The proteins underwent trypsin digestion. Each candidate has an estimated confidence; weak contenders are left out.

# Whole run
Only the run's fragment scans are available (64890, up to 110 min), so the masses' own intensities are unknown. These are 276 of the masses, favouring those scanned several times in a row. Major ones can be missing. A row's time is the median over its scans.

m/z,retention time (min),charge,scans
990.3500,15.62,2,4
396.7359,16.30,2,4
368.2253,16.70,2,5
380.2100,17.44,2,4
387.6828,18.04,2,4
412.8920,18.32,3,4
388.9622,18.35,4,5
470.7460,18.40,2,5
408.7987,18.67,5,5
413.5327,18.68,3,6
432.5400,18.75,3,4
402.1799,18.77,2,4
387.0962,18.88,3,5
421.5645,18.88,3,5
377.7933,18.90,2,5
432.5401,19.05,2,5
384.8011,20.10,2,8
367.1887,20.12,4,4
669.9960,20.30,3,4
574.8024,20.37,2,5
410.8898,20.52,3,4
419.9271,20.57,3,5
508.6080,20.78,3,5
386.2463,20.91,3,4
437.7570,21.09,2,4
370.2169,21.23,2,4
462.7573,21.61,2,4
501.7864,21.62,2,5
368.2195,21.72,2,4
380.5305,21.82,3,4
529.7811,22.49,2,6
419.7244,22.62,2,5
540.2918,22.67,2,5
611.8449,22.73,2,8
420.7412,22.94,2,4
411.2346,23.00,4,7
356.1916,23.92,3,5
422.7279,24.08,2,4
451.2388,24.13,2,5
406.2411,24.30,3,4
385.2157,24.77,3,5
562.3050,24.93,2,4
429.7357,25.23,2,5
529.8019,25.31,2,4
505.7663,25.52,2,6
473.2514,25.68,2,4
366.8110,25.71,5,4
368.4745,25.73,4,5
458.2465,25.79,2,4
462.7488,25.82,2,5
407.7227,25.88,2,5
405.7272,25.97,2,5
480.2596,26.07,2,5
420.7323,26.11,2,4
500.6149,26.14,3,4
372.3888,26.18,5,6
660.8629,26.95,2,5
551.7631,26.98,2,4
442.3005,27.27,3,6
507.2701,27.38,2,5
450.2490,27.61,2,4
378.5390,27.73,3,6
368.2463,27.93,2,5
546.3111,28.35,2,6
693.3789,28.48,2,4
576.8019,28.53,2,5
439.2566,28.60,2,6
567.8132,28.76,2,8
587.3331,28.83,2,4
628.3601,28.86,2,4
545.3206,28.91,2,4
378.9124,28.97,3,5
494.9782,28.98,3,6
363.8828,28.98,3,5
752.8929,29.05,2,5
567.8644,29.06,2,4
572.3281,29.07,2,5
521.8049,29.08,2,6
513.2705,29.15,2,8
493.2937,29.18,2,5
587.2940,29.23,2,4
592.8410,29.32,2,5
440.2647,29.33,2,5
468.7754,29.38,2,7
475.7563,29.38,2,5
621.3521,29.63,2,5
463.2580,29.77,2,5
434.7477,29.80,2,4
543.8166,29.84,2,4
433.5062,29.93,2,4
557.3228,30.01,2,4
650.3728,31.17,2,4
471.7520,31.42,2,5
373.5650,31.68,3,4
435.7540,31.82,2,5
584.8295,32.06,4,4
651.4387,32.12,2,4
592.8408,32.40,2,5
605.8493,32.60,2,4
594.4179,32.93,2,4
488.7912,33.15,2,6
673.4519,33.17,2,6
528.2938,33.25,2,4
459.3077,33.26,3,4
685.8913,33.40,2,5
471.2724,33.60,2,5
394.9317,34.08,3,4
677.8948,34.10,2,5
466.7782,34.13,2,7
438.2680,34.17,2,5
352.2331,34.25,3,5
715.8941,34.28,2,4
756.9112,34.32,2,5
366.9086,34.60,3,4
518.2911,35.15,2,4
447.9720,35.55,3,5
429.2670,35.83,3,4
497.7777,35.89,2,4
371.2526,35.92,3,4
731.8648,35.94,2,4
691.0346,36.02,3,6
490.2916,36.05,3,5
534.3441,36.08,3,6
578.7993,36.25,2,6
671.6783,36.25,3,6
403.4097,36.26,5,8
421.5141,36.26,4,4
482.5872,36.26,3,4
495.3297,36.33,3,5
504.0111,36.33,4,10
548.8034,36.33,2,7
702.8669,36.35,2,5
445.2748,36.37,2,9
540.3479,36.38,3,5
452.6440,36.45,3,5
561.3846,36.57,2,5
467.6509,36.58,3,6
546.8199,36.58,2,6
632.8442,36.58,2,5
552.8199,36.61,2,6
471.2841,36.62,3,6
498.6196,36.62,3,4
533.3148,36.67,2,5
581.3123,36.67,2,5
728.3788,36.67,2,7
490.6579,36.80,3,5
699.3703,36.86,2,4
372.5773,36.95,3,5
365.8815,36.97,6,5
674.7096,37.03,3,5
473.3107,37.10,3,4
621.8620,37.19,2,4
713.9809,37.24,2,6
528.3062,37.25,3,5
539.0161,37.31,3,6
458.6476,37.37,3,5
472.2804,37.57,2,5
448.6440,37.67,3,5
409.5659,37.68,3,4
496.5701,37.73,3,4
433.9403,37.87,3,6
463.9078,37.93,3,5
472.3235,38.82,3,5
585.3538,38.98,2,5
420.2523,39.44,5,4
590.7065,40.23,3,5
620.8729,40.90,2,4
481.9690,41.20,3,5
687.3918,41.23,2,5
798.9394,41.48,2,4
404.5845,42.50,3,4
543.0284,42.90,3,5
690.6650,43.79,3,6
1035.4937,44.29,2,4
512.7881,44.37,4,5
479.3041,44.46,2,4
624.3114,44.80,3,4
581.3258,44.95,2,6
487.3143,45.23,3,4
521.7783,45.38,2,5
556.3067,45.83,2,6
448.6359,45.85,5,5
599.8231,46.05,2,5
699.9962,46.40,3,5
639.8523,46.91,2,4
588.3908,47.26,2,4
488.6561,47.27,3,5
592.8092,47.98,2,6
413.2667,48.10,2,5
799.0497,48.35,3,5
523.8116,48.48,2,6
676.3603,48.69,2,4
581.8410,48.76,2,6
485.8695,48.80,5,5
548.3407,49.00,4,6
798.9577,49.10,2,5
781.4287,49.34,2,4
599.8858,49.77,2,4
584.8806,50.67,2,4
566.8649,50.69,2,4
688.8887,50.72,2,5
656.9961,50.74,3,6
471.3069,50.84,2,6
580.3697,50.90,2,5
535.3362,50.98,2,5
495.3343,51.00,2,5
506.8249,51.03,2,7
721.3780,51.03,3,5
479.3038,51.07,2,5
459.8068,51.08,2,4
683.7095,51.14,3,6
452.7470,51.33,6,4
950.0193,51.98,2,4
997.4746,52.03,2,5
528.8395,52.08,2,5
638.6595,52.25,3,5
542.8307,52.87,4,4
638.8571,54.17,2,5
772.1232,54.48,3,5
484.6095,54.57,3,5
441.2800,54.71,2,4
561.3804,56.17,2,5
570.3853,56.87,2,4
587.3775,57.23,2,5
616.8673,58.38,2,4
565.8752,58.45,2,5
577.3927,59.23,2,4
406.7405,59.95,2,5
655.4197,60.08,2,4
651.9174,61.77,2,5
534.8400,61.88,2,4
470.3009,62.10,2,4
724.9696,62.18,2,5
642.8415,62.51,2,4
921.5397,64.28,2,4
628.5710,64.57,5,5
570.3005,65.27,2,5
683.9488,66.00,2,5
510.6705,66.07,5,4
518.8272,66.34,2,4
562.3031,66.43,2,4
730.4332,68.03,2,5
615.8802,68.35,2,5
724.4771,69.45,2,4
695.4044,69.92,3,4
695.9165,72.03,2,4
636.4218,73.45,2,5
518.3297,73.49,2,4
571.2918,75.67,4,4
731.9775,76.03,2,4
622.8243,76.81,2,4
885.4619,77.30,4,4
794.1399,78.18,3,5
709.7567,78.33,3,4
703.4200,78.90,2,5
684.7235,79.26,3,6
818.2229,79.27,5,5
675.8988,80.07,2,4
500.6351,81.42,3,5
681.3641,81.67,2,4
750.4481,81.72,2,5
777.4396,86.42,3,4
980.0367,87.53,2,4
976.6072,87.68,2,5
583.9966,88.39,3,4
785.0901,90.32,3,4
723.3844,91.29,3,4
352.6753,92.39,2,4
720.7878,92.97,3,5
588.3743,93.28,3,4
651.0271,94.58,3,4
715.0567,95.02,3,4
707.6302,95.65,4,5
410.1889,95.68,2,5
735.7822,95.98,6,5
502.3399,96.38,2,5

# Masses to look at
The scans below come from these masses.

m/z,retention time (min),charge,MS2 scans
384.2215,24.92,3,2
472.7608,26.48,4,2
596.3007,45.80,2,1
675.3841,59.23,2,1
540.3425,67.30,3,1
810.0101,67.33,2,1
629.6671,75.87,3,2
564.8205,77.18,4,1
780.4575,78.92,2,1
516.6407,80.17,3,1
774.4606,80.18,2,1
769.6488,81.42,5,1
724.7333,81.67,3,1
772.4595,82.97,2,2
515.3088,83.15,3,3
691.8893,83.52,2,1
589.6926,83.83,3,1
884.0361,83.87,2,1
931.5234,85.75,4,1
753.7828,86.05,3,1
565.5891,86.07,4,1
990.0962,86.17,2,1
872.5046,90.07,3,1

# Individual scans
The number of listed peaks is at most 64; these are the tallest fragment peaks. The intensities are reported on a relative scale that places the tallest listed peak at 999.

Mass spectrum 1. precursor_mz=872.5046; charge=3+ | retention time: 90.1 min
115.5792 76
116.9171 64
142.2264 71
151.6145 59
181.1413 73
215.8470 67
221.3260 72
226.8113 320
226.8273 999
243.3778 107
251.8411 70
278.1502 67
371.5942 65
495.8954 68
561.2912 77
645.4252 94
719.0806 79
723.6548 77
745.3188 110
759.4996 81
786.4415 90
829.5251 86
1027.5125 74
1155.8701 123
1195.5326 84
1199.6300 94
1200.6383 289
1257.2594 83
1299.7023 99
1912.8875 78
What each peak is: no assignments
Interpretation: none found

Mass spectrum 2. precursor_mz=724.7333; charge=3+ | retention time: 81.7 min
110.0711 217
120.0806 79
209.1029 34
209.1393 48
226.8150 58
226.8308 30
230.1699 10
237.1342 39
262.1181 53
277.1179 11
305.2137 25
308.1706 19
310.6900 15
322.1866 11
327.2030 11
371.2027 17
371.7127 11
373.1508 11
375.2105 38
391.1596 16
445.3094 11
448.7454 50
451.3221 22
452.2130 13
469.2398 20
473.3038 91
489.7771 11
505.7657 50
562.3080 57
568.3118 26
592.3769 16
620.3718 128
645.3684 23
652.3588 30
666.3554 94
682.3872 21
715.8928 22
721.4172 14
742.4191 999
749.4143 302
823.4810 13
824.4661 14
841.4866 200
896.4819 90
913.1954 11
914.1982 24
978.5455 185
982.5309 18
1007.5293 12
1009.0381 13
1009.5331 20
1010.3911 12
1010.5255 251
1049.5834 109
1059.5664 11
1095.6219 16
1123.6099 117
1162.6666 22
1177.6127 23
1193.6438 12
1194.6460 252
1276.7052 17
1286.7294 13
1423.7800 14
What each peak is: y6 at 645.3684; y7 at 742.4191; y7^2 at 371.7127; y8 at 841.4866; y9 at 978.5455; y9^2 at 489.7771; y10 at 1049.5834; y11 at 1162.6666; y12 at 1276.7052; y13 at 1423.7800; b2 at 473.3038; b3 at 620.3718; b4 at 749.4143; b5 at 896.4819; b6 at 1010.5255; b7 at 1123.6099; b8 at 1194.6460; b9^2 at 666.3554; b10^2 at 715.8928; y3-NH3 at 371.2027; y8-H2O at 823.4810; y8-NH3 at 824.4661; b8-NH3 at 1177.6127; a2 at 445.3094; a3 at 592.3769; a4 at 721.4172; a6 at 982.5309; internal AH at 209.1029; internal HV-CO at 209.1393; internal HV at 237.1342; internal FN at 262.1181; internal FE at 277.1179; internal AHV at 308.1706; internal LAH at 322.1866; internal INV at 327.2030; internal EFN-H2O at 373.1508; internal EFN at 391.1596; internal PGSIN at 469.2398; internal PGSINV at 568.3118; imm H at 110.0711; imm F at 120.0806; intact tag at 305.2137
Interpretation: (+304.21)-PAFEFNLAHVPGSINVR - 99%

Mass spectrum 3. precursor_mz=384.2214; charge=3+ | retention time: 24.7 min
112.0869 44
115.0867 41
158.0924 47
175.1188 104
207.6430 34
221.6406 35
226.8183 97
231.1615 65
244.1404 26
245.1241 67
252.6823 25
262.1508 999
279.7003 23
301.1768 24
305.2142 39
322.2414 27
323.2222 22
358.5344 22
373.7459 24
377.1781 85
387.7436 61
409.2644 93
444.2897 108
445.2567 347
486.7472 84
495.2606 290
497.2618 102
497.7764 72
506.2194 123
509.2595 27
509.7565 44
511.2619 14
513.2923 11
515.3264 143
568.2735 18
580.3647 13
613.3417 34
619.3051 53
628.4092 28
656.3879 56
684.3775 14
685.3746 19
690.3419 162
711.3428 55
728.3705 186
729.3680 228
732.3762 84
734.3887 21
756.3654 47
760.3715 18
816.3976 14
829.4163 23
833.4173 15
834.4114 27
What each peak is: y1 at 175.1188; y2 at 262.1508; y3 at 377.1781; y4 at 506.2194; y5 at 619.3051; y6 at 690.3419; b1^2 at 231.1615; b3^2 at 323.2222; b4^2 at 387.7436; b5^2 at 445.2567; y1-NH3 at 158.0924; y2-H2O at 244.1404; y2-NH3 at 245.1241; b2-NH3 at 515.3264; b3-NH3 at 628.4092; imm R-NH3 at 112.0869; intact tag at 305.2142
Interpretation: (+304.21)-RAIEDSR - 99%

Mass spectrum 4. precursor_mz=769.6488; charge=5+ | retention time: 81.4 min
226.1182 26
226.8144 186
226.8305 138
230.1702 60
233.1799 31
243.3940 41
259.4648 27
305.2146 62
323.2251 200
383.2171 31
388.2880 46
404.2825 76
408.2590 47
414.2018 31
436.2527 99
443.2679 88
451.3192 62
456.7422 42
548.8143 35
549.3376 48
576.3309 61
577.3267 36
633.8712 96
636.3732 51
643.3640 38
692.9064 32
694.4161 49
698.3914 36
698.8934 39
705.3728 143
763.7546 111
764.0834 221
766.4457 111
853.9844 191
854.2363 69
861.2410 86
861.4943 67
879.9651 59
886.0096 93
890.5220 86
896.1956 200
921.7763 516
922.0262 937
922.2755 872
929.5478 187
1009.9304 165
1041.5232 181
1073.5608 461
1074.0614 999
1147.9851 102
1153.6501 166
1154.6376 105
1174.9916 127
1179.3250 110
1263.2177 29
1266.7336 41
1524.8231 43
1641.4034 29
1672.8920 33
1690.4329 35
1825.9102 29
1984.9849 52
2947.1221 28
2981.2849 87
What each peak is: y1 at 451.3192; y4^2 at 443.2679; y8^2 at 643.3640; y9^2 at 692.9064; b1 at 404.2825; b3 at 576.3309; b4 at 705.3728; intact tag at 305.2146
Interpretation: (+304.21)-VGDEIEIIGIRPTQK(+304.21)TTVTGIEMFRK(+304.21) - 90%

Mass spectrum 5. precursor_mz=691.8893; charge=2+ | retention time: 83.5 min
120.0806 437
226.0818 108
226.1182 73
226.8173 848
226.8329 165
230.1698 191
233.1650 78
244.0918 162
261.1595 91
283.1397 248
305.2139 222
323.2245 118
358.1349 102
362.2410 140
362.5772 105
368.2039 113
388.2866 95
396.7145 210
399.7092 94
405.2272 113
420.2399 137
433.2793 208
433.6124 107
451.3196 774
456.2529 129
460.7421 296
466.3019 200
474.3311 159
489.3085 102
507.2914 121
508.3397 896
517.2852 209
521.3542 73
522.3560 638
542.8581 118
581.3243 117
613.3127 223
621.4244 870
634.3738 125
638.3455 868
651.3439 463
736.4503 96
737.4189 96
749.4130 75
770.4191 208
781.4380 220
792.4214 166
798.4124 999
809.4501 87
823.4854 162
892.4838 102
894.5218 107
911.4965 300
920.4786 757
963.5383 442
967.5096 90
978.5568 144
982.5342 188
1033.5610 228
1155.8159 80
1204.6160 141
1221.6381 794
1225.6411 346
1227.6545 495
What each peak is: y5 at 749.4130; y7 at 963.5383; b1 at 420.2399; b3 at 634.3738; b4 at 781.4380; b5 at 967.5096; imm F at 120.0806; intact tag at 305.2139
Interpretation: (+304.21)-DLTFWQLR - 90%

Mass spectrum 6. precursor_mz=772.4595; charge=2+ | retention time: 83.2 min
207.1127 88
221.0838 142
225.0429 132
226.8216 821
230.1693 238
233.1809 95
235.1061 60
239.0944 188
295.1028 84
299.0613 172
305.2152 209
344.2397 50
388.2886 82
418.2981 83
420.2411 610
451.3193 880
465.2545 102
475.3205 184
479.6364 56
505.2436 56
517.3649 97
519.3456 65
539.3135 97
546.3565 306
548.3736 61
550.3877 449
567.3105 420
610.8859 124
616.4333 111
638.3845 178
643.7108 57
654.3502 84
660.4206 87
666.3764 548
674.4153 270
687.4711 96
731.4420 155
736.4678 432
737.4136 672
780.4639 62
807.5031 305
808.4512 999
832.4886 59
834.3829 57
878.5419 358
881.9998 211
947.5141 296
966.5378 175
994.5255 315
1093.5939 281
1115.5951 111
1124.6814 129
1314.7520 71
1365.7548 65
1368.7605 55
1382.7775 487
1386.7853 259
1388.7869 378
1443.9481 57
What each peak is: y1 at 451.3193; y2 at 550.3877; y3 at 736.4678; y4 at 807.5031; y5 at 878.5419; y7 at 1124.6814; b1 at 420.2411; b2 at 567.3105; b3 at 666.3764; b4 at 737.4136; b5 at 808.4512; b6 at 994.5255; b7 at 1093.5939; a2 at 539.3135; a3 at 638.3845; a6 at 966.5378; intact tag at 305.2152
Interpretation: (+304.21)-DFVAAWVK(+304.21) - 99%

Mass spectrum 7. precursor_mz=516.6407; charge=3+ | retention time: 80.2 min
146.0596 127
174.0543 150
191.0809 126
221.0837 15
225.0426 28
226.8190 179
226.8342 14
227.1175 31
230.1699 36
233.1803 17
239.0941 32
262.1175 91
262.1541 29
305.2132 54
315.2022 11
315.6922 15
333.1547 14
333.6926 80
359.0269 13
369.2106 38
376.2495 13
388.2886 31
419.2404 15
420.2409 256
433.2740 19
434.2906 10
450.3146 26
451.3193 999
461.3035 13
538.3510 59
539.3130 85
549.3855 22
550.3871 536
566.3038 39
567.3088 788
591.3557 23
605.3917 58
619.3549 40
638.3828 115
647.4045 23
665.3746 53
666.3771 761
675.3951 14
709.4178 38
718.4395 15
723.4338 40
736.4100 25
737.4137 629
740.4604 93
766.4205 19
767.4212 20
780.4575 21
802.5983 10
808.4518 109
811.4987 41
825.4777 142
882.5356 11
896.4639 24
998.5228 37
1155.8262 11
Against scan 6, this peptide measures about 4.00 Da heavier. Shared peaks include scan 6's b1, b2, b3, b4, b5, y1 and y2. Shifted by that mass: that scan's b6 to 998.5228, y3 to 740.4604, y4 to 811.4987, y5 to 882.5356.
What each peak is: y1 at 451.3193; y2 at 550.3871; y3 at 740.4604; y4 at 811.4987; y5 at 882.5356; b1 at 420.2409; b2 at 567.3088; b3 at 666.3771; b4 at 737.4137; b5 at 808.4518; b6 at 998.5228; y1-NH3 at 434.2906; y3-NH3 at 723.4338; a2 at 539.3130; a3 at 638.3828; a4 at 709.4178; a5 at 780.4575; internal AW(+3.99) at 262.1175; internal AAW(+3.99) at 333.1547; intact tag at 305.2132
Interpretation: (+304.21)-DFVAAW(+3.99)VK(+304.21) - 90%

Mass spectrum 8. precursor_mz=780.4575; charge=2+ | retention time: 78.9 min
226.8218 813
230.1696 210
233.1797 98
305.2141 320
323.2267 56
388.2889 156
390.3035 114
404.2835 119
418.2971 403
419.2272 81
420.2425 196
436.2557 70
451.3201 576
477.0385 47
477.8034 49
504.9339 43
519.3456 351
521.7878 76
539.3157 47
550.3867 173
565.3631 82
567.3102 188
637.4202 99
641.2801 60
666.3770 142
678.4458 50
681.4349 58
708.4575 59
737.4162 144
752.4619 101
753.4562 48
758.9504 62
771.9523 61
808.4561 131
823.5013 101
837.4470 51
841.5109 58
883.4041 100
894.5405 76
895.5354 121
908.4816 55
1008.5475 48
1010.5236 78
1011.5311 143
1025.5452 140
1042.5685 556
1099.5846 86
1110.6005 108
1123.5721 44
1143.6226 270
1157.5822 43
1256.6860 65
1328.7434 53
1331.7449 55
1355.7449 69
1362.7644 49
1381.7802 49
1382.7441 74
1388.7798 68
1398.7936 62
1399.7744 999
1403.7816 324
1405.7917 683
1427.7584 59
Against scan 6, this peptide measures about 16.00 Da heavier. Recurring here: scan 6's b1, b2, b3, b4, b5, y1 and y2. Moved by the same mass: that scan's b6 to 1010.5236, y3 to 752.4619, y4 to 823.5013, y5 to 894.5405.
What each peak is: y1 at 451.3201; y2 at 550.3867; y3 at 752.4619; y4 at 823.5013; y5 at 894.5405; b1 at 420.2425; b2 at 567.3102; b3 at 666.3770; b4 at 737.4162; b5 at 808.4561; b6 at 1010.5236; a2 at 539.3157; precursor-NH3^2 at 771.9523; intact tag at 305.2141
Interpretation: (+304.21)-DFVAAW(+15.99)VK(+304.21) - 90%

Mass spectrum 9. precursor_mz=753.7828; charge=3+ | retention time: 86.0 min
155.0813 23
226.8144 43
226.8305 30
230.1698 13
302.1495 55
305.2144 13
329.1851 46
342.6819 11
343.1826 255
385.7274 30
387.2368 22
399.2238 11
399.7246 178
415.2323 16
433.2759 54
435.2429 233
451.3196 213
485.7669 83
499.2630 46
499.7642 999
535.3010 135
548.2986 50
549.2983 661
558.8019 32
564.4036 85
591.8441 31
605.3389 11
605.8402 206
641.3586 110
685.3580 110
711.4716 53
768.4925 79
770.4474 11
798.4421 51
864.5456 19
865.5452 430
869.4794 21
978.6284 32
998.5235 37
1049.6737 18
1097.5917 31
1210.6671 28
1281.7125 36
What each peak is: y1 at 451.3196; y2 at 564.4036; y3 at 711.4716; y4 at 768.4925; y5 at 865.5452; y5^2 at 433.2759; y6 at 978.6284; y7 at 1049.6737; b2 at 548.2986; b3 at 685.3580; b3^2 at 343.1826; b4 at 798.4421; b4^2 at 399.7246; b5 at 869.4794; b5^2 at 435.2429; b6 at 998.5235; b6^2 at 499.7642; b7 at 1097.5917; b7^2 at 549.2983; b8 at 1210.6671; b8^2 at 605.8402; b9 at 1281.7125; b9^2 at 641.3586; a4 at 770.4474; internal PG at 155.0813; internal PGF at 302.1495; internal LPGF at 415.2323; intact tag at 305.2144
Interpretation: (+304.21)-NEHIAEVLALPGFIK(+304.21) - 99%

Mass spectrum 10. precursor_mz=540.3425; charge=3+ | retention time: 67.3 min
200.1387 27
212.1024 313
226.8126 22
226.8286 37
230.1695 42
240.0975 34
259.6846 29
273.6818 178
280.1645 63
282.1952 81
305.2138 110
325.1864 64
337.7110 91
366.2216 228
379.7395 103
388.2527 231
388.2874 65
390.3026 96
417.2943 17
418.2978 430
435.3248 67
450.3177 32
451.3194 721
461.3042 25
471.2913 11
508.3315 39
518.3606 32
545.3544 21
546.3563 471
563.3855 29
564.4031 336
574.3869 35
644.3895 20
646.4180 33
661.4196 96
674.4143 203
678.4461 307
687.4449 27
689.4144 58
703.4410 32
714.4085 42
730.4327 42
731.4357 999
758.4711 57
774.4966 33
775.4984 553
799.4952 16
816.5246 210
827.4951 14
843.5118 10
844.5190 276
What each peak is: y1 at 451.3194; y2 at 564.4031; y3 at 678.4461; y4 at 775.4984; y4^2 at 388.2527; b1 at 418.2978; b2 at 546.3563; b3 at 674.4143; b4 at 731.4357; b5 at 844.5190; y3-NH3 at 661.4196; y4-NH3 at 758.4711; y4-NH3^2 at 379.7395; b4-NH3 at 714.4085; b5-NH3 at 827.4951; a1 at 390.3026; a2 at 518.3606; a3 at 646.4180; a4 at 703.4410; a5 at 816.5246; internal PN at 212.1024; internal LPN at 325.1864; intact tag at 305.2138
Interpretation: (+304.21)-LQQGLPNIK(+304.21) - 99%

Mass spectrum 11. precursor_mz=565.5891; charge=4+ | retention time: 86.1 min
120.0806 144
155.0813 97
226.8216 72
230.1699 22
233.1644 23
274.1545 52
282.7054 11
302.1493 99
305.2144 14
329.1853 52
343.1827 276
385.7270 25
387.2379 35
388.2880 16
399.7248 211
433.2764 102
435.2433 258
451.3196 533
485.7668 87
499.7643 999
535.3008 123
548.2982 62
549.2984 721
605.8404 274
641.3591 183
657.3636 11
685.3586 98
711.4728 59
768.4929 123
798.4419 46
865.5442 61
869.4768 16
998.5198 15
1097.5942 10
Same neutral mass as scan 9, in a different charge state and at about the same time. Recurring here: that scan's b7^2, b8^2, b9^2, y1, y3, y4, y5 and y5^2.
What each peak is: y1 at 451.3196; y2^2 at 282.7054; y3 at 711.4728; y4 at 768.4929; y5 at 865.5442; y5^2 at 433.2764; b2 at 548.2982; b3 at 685.3586; b3^2 at 343.1827; b4 at 798.4419; b4^2 at 399.7248; b5 at 869.4768; b5^2 at 435.2433; b6 at 998.5198; b6^2 at 499.7643; b7 at 1097.5942; b7^2 at 549.2984; b8^2 at 605.8404; b9^2 at 641.3591; a3 at 657.3636; internal PG at 155.0813; internal PGF at 302.1493; imm F at 120.0806; intact tag at 305.2144
Interpretation: (+304.21)-NEHIAEVLALPGFIK(+304.21) - 99%

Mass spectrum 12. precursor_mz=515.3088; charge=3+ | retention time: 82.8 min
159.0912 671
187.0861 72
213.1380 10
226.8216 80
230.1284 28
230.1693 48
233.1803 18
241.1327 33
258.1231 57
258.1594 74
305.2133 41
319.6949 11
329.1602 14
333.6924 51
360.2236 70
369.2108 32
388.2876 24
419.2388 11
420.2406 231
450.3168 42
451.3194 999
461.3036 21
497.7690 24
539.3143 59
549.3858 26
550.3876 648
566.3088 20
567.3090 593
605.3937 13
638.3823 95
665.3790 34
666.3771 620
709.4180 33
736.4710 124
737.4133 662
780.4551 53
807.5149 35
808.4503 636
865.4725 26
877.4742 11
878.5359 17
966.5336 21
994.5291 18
Same neutral mass as scan 6, at another charge and at about the same time. Recurring here: scan 6's b3, b4, b5, b6, y1, y2, y3 and y5.
What each peak is: y1 at 451.3194; y2 at 550.3876; y3 at 736.4710; y5 at 878.5359; b1 at 420.2406; b2 at 567.3090; b3 at 666.3771; b4 at 737.4133; b5 at 808.4503; b6 at 994.5291; y3-NH3^2 at 360.2236; a2 at 539.3143; a3 at 638.3823; a4 at 709.4180; a5 at 780.4551; a6 at 966.5336; internal AW-CO at 230.1284; internal AW at 258.1231; internal AAW at 329.1602; imm W at 159.0912; intact tag at 305.2133
Interpretation: (+304.21)-DFVAAWVK(+304.21) - 99%

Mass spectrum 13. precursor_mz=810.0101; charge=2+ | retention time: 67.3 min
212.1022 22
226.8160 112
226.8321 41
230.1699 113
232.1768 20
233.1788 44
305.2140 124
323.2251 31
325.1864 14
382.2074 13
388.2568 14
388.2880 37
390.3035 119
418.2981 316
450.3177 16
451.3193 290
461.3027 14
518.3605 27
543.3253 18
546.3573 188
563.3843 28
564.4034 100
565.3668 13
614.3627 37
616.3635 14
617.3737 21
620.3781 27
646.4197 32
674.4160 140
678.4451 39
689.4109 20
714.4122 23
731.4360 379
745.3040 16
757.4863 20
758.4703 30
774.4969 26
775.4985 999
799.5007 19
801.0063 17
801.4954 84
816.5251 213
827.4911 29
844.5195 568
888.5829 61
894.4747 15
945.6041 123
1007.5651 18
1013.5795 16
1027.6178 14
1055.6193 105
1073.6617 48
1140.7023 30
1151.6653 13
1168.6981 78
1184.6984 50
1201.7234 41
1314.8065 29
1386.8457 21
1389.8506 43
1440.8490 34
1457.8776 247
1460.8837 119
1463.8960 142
Same neutral mass as scan 10, at another charge and at about the same time. The peaks in common include that scan's b3, b4, b5, y1, y2, y3, y4 and y4^2.
What each peak is: y1 at 451.3193; y2 at 564.4034; y3 at 678.4451; y4 at 775.4985; y4^2 at 388.2568; y5 at 888.5829; y6 at 945.6041; y7 at 1073.6617; y8 at 1201.7234; b1 at 418.2981; b2 at 546.3573; b3 at 674.4160; b4 at 731.4360; b5 at 844.5195; b7 at 1055.6193; b8 at 1168.6981; y4-H2O at 757.4863; y4-NH3 at 758.4703; y8-NH3 at 1184.6984; b4-NH3 at 714.4122; b5-NH3 at 827.4911; b8-NH3 at 1151.6653; a1 at 390.3035; a2 at 518.3605; a3 at 646.4197; a5 at 816.5251; a7 at 1027.6178; a8 at 1140.7023; precursor-H2O^2 at 801.0063; precursor-NH3^2 at 801.4954; internal PN at 212.1022; internal LPN at 325.1864; internal GLPN at 382.2074; intact tag at 305.2140
Interpretation: (+304.21)-LQQGLPNIK(+304.21) - 99%

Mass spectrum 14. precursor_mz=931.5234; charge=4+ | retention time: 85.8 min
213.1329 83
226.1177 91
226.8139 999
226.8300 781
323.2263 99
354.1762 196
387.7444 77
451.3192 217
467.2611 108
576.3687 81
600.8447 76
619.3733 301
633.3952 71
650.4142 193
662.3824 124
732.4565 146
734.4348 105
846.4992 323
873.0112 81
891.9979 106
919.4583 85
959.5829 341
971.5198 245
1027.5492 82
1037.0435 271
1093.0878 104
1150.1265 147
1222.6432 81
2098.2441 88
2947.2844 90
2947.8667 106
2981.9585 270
What each peak is: no assignments
Interpretation: unassigned

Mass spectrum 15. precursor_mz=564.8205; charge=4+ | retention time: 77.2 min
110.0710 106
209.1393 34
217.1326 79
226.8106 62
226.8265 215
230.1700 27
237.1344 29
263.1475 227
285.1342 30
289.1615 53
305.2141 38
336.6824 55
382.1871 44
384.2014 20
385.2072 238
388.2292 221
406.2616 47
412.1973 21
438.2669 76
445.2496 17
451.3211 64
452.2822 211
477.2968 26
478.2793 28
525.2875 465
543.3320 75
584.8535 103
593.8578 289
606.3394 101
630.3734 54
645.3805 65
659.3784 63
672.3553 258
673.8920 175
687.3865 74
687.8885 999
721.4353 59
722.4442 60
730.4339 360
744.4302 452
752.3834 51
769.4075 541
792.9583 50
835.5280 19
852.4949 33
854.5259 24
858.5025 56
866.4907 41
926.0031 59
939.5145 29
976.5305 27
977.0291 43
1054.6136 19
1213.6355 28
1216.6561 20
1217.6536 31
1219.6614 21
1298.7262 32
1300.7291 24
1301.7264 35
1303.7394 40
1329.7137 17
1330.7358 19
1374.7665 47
What each peak is: y2 at 289.1615; y3 at 388.2292; y4 at 525.2875; y4^2 at 263.1475; y5 at 672.3553; y5^2 at 336.6824; y6 at 769.4075; y6^2 at 385.2072; y8 at 939.5145; y16^2 at 926.0031; b1 at 406.2616; b2 at 477.2968; b3 at 606.3394; b5^2 at 438.2669; b7^2 at 543.3320; b8^2 at 593.8578; b9^2 at 659.3784; b10 at 1374.7665; b10^2 at 687.8885; b11^2 at 744.4302; b12^2 at 792.9583; b13^2 at 866.4907; y6-NH3 at 752.3834; b5-NH3 at 858.5025; b6-NH3^2 at 478.2793; b8-H2O^2 at 584.8535; b9-NH3 at 1300.7291; internal HV-CO at 209.1393; internal HV at 237.1344; internal FH at 285.1342; internal PFH at 382.1871; internal FHV at 384.2014; imm H at 110.0710; intact tag at 305.2141; b9-NH3 13C at 1301.7264
Interpretation: (+304.21)-TAELRPLTMGLPFHVNR - 99%

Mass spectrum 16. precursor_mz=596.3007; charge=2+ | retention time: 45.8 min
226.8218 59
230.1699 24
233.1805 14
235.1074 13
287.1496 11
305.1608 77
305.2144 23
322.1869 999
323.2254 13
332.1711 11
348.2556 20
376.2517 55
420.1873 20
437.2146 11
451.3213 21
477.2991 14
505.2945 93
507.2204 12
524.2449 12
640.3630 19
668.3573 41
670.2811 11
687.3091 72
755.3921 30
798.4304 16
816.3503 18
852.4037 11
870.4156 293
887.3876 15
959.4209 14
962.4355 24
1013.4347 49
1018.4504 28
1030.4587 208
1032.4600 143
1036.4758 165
What each peak is: y2 at 322.1869; y3 at 437.2146; y4 at 524.2449; y5 at 687.3091; y6 at 816.3503; b1 at 376.2517; b2 at 505.2945; b3 at 668.3573; b4 at 755.3921; b5 at 870.4156; y2-NH3 at 305.1608; y3-NH3 at 420.1873; y4-NH3 at 507.2204; y5-NH3 at 670.2811; b5-H2O at 852.4037; a1 at 348.2556; a2 at 477.2991; a3 at 640.3630; intact tag at 305.2144
Interpretation: (+304.21)-AEYSDFR - 99%

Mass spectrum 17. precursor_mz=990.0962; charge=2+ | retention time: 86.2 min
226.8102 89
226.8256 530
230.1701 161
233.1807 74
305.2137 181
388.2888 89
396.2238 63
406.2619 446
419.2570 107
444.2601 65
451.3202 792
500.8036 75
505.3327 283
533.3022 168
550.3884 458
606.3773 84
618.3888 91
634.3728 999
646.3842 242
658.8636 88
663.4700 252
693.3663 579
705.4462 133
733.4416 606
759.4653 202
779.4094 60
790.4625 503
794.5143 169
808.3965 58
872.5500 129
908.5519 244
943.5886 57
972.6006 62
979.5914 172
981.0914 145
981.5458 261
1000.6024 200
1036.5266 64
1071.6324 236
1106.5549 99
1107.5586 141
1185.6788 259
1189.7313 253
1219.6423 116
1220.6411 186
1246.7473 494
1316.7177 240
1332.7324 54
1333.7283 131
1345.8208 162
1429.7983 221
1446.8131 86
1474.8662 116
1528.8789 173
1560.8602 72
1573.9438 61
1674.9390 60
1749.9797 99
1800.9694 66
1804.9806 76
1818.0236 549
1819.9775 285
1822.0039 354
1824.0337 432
What each peak is: y1 at 451.3202; y2 at 550.3884; y3 at 663.4700; y4 at 794.5143; y5 at 908.5519; y6 at 979.5914; y8 at 1189.7313; y9 at 1246.7473; y10 at 1345.8208; y11 at 1474.8662; y12 at 1573.9438; b1 at 406.2619; b2 at 505.3327; b3 at 634.3728; b4 at 733.4416; b5 at 790.4625; b7 at 1000.6024; b8 at 1071.6324; b9 at 1185.6788; b10 at 1316.7177; b11 at 1429.7983; b12 at 1528.8789; a3 at 606.3773; a4 at 705.4462; a7 at 972.6006; precursor-H2O^2 at 981.0914; internal PLAN at 396.2238; intact tag at 305.2137
Interpretation: (+304.21)-TVEVGPLANMLVK(+304.21) - 99%
Apparently also in the isolation window: (+304.21)-NNLILALNDGSFNLR, charge 2, m/z 989.56; its peaks: b2 at 533.3022; b3 at 646.3842; y6 at 693.3663; b4 at 759.4653; y7 at 808.3965; b5 at 872.5500; b6 at 943.5886; y10 at 1106.5549; y11 at 1219.6423; y12 at 1332.7324

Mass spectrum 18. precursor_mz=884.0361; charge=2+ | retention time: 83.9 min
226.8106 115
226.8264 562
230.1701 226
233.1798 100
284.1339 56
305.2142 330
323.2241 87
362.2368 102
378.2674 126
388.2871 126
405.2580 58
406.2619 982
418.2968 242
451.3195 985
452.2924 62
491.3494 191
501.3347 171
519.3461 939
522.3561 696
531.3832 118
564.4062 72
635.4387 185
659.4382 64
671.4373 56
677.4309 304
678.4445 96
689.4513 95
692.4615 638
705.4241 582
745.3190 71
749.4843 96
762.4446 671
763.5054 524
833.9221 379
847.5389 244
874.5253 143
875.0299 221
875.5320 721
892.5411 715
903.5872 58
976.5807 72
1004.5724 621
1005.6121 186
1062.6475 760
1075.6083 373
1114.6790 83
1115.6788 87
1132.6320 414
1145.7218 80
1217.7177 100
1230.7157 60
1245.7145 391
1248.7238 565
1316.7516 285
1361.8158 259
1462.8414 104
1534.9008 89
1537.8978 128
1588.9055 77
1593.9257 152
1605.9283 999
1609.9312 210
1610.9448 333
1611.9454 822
What each peak is: y1 at 451.3195; y2 at 522.3561; y3 at 635.4387; y4 at 692.4615; y5 at 763.5054; y6 at 892.5411; y8 at 1062.6475; y9 at 1248.7238; y10 at 1361.8158; b1 at 406.2619; b2 at 519.3461; b3 at 705.4241; b4 at 762.4446; b5 at 875.5320; b6 at 1004.5724; b7 at 1075.6083; b8 at 1132.6320; b9 at 1245.7145; b10 at 1316.7516; y6-H2O at 874.5253; y9-H2O at 1230.7157; b2-H2O at 501.3347; a1 at 378.2674; a2 at 491.3494; a3 at 677.4309; a5 at 847.5389; a6 at 976.5807; a9 at 1217.7177; precursor-H2O^2 at 875.0299; intact tag at 305.2142
Interpretation: (+304.21)-TIWGIEAGLAK(+304.21) - 99%

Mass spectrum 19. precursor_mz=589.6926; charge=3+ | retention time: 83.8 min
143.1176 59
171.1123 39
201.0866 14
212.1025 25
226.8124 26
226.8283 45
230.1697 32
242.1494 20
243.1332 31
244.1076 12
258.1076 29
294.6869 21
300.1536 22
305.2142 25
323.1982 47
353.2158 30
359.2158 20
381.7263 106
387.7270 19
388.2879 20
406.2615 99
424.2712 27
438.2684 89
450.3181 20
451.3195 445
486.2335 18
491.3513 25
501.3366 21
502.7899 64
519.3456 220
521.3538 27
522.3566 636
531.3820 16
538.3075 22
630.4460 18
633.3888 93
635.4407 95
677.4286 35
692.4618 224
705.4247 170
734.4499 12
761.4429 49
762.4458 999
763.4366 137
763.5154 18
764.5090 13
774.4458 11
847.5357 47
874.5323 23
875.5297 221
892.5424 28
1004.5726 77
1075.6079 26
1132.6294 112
Same neutral mass as scan 18, at another charge and at about the same time. Recurring here: that scan's b6, b7, b8, y1, y2, y3, y4 and y6.
What each peak is: y1 at 451.3195; y2 at 522.3566; y3 at 635.4407; y4 at 692.4618; y6 at 892.5424; b1 at 406.2615; b2 at 519.3456; b3 at 705.4247; b4 at 762.4458; b5 at 875.5297; b6 at 1004.5726; b7 at 1075.6079; b8 at 1132.6294; y6-H2O at 874.5323; b2-H2O at 501.3366; a2 at 491.3513; a3 at 677.4286; a4 at 734.4499; a5 at 847.5357; internal GI-CO at 143.1176; internal GI at 171.1123; internal EA at 201.0866; internal AGL at 242.1494; internal IE at 243.1332; internal WG at 244.1076; internal EAG at 258.1076; internal GIE at 300.1536; internal WGIE at 486.2335; intact tag at 305.2142
Interpretation: (+304.21)-TIWGIEAGLAK(+304.21) - 99%

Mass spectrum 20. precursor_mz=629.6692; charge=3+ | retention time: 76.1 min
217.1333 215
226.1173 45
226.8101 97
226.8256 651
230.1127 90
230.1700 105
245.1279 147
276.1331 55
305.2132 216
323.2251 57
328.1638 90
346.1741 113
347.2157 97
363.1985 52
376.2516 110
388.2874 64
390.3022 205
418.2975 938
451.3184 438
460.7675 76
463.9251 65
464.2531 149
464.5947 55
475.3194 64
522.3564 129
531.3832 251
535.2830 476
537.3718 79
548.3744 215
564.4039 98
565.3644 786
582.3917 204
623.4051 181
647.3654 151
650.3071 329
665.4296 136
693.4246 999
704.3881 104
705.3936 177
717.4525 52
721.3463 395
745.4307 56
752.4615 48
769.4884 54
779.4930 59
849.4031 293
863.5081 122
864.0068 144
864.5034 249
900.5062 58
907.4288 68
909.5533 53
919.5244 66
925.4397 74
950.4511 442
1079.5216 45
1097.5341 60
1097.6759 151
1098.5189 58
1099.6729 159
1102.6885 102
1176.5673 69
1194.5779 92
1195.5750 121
What each peak is: y3 at 363.1985; y5 at 535.2830; y6 at 650.3071; y7 at 721.3463; y8 at 849.4031; y9 at 950.4511; y11 at 1194.5779; b1 at 418.2975; b2 at 565.3644; b3 at 693.4246; y3-NH3 at 346.1741; y10-H2O at 1079.5216; y11-H2O at 1176.5673; b5-H2O at 919.5244; a1 at 390.3022; a2 at 537.3718; a3 at 665.4296; internal PF-CO at 217.1333; internal QP at 226.1173; internal TQ at 230.1127; internal PF at 245.1279; internal FQ at 276.1331; intact tag at 305.2132; y11 13C at 1195.5750
Interpretation: (+304.21)-LFQPFTQADATSTR - 99%

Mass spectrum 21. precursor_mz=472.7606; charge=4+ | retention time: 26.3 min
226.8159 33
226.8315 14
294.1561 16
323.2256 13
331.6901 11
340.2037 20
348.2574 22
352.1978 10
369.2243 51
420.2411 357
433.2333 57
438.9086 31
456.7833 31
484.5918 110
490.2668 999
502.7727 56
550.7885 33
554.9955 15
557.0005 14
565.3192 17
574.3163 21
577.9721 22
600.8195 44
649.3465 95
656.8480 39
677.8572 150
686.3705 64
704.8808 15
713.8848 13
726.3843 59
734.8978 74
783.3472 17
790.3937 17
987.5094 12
What each peak is: y3 at 369.2243; y6^2 at 340.2037; y9^2 at 502.7727; y12^3 at 438.9086; y13^2 at 686.3705; y14^2 at 734.8978; y14^3 at 490.2668; b1 at 420.2411; b3 at 574.3163; y3-NH3 at 352.1978; y5-NH3 at 565.3192; y6-NH3^2 at 331.6901; y9-NH3 at 987.5094; y11-NH3^2 at 600.8195; y12-NH3^2 at 649.3465; y13-NH3^2 at 677.8572; y14-NH3^2 at 726.3843
Interpretation: (+304.21)-DPGPGRPNNPGRPPR - 90%

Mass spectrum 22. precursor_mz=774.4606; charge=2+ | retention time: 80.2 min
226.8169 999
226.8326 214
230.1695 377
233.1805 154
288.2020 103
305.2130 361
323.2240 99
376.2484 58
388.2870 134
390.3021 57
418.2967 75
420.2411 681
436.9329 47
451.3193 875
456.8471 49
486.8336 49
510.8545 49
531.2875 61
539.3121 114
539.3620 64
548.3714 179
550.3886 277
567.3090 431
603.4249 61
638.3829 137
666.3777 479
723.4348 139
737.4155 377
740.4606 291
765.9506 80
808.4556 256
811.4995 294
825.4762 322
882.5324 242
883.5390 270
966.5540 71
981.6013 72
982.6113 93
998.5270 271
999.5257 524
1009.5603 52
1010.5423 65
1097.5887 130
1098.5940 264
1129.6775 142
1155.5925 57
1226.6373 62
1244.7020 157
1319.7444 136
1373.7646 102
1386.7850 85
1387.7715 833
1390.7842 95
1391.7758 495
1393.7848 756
Same neutral mass as scan 7, at another charge and at about the same time. The peaks in common include that scan's b4, b5, b6, y1, y2, y3, y4 and y5.
What each peak is: y1 at 451.3193; y2 at 550.3886; y3 at 740.4606; y4 at 811.4995; y5 at 882.5324; y6 at 981.6013; b1 at 420.2411; b2 at 567.3090; b3 at 666.3777; b4 at 737.4155; b5 at 808.4556; b6 at 998.5270; b7 at 1097.5887; y3-NH3 at 723.4348; a2 at 539.3121; a3 at 638.3829; precursor-NH3^2 at 765.9506; intact tag at 305.2130; y5 13C at 883.5390
Interpretation: (+304.21)-DFVAAW(+3.99)VK(+304.21) - 90%

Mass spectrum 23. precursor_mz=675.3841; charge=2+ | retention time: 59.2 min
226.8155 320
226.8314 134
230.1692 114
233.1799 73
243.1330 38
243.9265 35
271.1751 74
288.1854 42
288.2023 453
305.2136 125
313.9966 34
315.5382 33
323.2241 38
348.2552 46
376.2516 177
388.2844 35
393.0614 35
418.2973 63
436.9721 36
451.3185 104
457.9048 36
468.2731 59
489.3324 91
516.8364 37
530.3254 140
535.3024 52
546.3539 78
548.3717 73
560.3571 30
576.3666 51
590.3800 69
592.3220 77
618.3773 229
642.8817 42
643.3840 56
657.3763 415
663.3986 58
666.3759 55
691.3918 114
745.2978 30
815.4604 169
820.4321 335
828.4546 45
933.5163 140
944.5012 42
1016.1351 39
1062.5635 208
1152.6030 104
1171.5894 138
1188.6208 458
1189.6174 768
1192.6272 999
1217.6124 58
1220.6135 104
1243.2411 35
What each peak is: y2 at 288.2023; y4 at 530.3254; y7 at 815.4604; y8 at 944.5012; b2 at 535.3024; b3 at 592.3220; b4 at 691.3918; b5 at 820.4321; b6 at 933.5163; b7 at 1062.5635; y2-NH3 at 271.1751; a4 at 663.3986; precursor-H2O^2 at 666.3759; intact tag at 305.2136
Interpretation: (+304.21)-TQ(+0.98)GVELEIR - 99%

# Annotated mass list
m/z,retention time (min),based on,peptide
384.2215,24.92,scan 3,(+304.21)-RAIEDSR
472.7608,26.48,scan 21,(+304.21)-DPGPGRPNNPGRPPR
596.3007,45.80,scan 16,(+304.21)-AEYSDFR
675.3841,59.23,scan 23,(+304.21)-TQ(+0.98)GVELEIR
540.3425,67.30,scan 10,(+304.21)-LQQGLPNIK(+304.21)
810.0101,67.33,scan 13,(+304.21)-LQQGLPNIK(+304.21)
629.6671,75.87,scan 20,(+304.21)-LFQPFTQADATSTR
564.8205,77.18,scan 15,(+304.21)-TAELRPLTMGLPFHVNR
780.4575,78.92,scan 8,(+304.21)-DFVAAW(+15.99)VK(+304.21)
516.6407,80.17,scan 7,(+304.21)-DFVAAW(+3.99)VK(+304.21)
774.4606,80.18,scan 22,(+304.21)-DFVAAW(+3.99)VK(+304.21)
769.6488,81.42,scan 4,(+304.21)-VGDEIEIIGIRPTQK(+304.21)TTVTGIEMFRK(+304.21)
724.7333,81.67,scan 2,(+304.21)-PAFEFNLAHVPGSINVR
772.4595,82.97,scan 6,(+304.21)-DFVAAWVK(+304.21)
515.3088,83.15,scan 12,(+304.21)-DFVAAWVK(+304.21)
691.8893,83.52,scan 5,(+304.21)-DLTFWQLR
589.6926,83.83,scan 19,(+304.21)-TIWGIEAGLAK(+304.21)
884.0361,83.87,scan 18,(+304.21)-TIWGIEAGLAK(+304.21)
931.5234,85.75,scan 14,not assigned
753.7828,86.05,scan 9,(+304.21)-NEHIAEVLALPGFIK(+304.21)
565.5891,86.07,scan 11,(+304.21)-NEHIAEVLALPGFIK(+304.21)
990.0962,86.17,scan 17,(+304.21)-TVEVGPLANMLVK(+304.21)
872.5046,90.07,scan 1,not assigned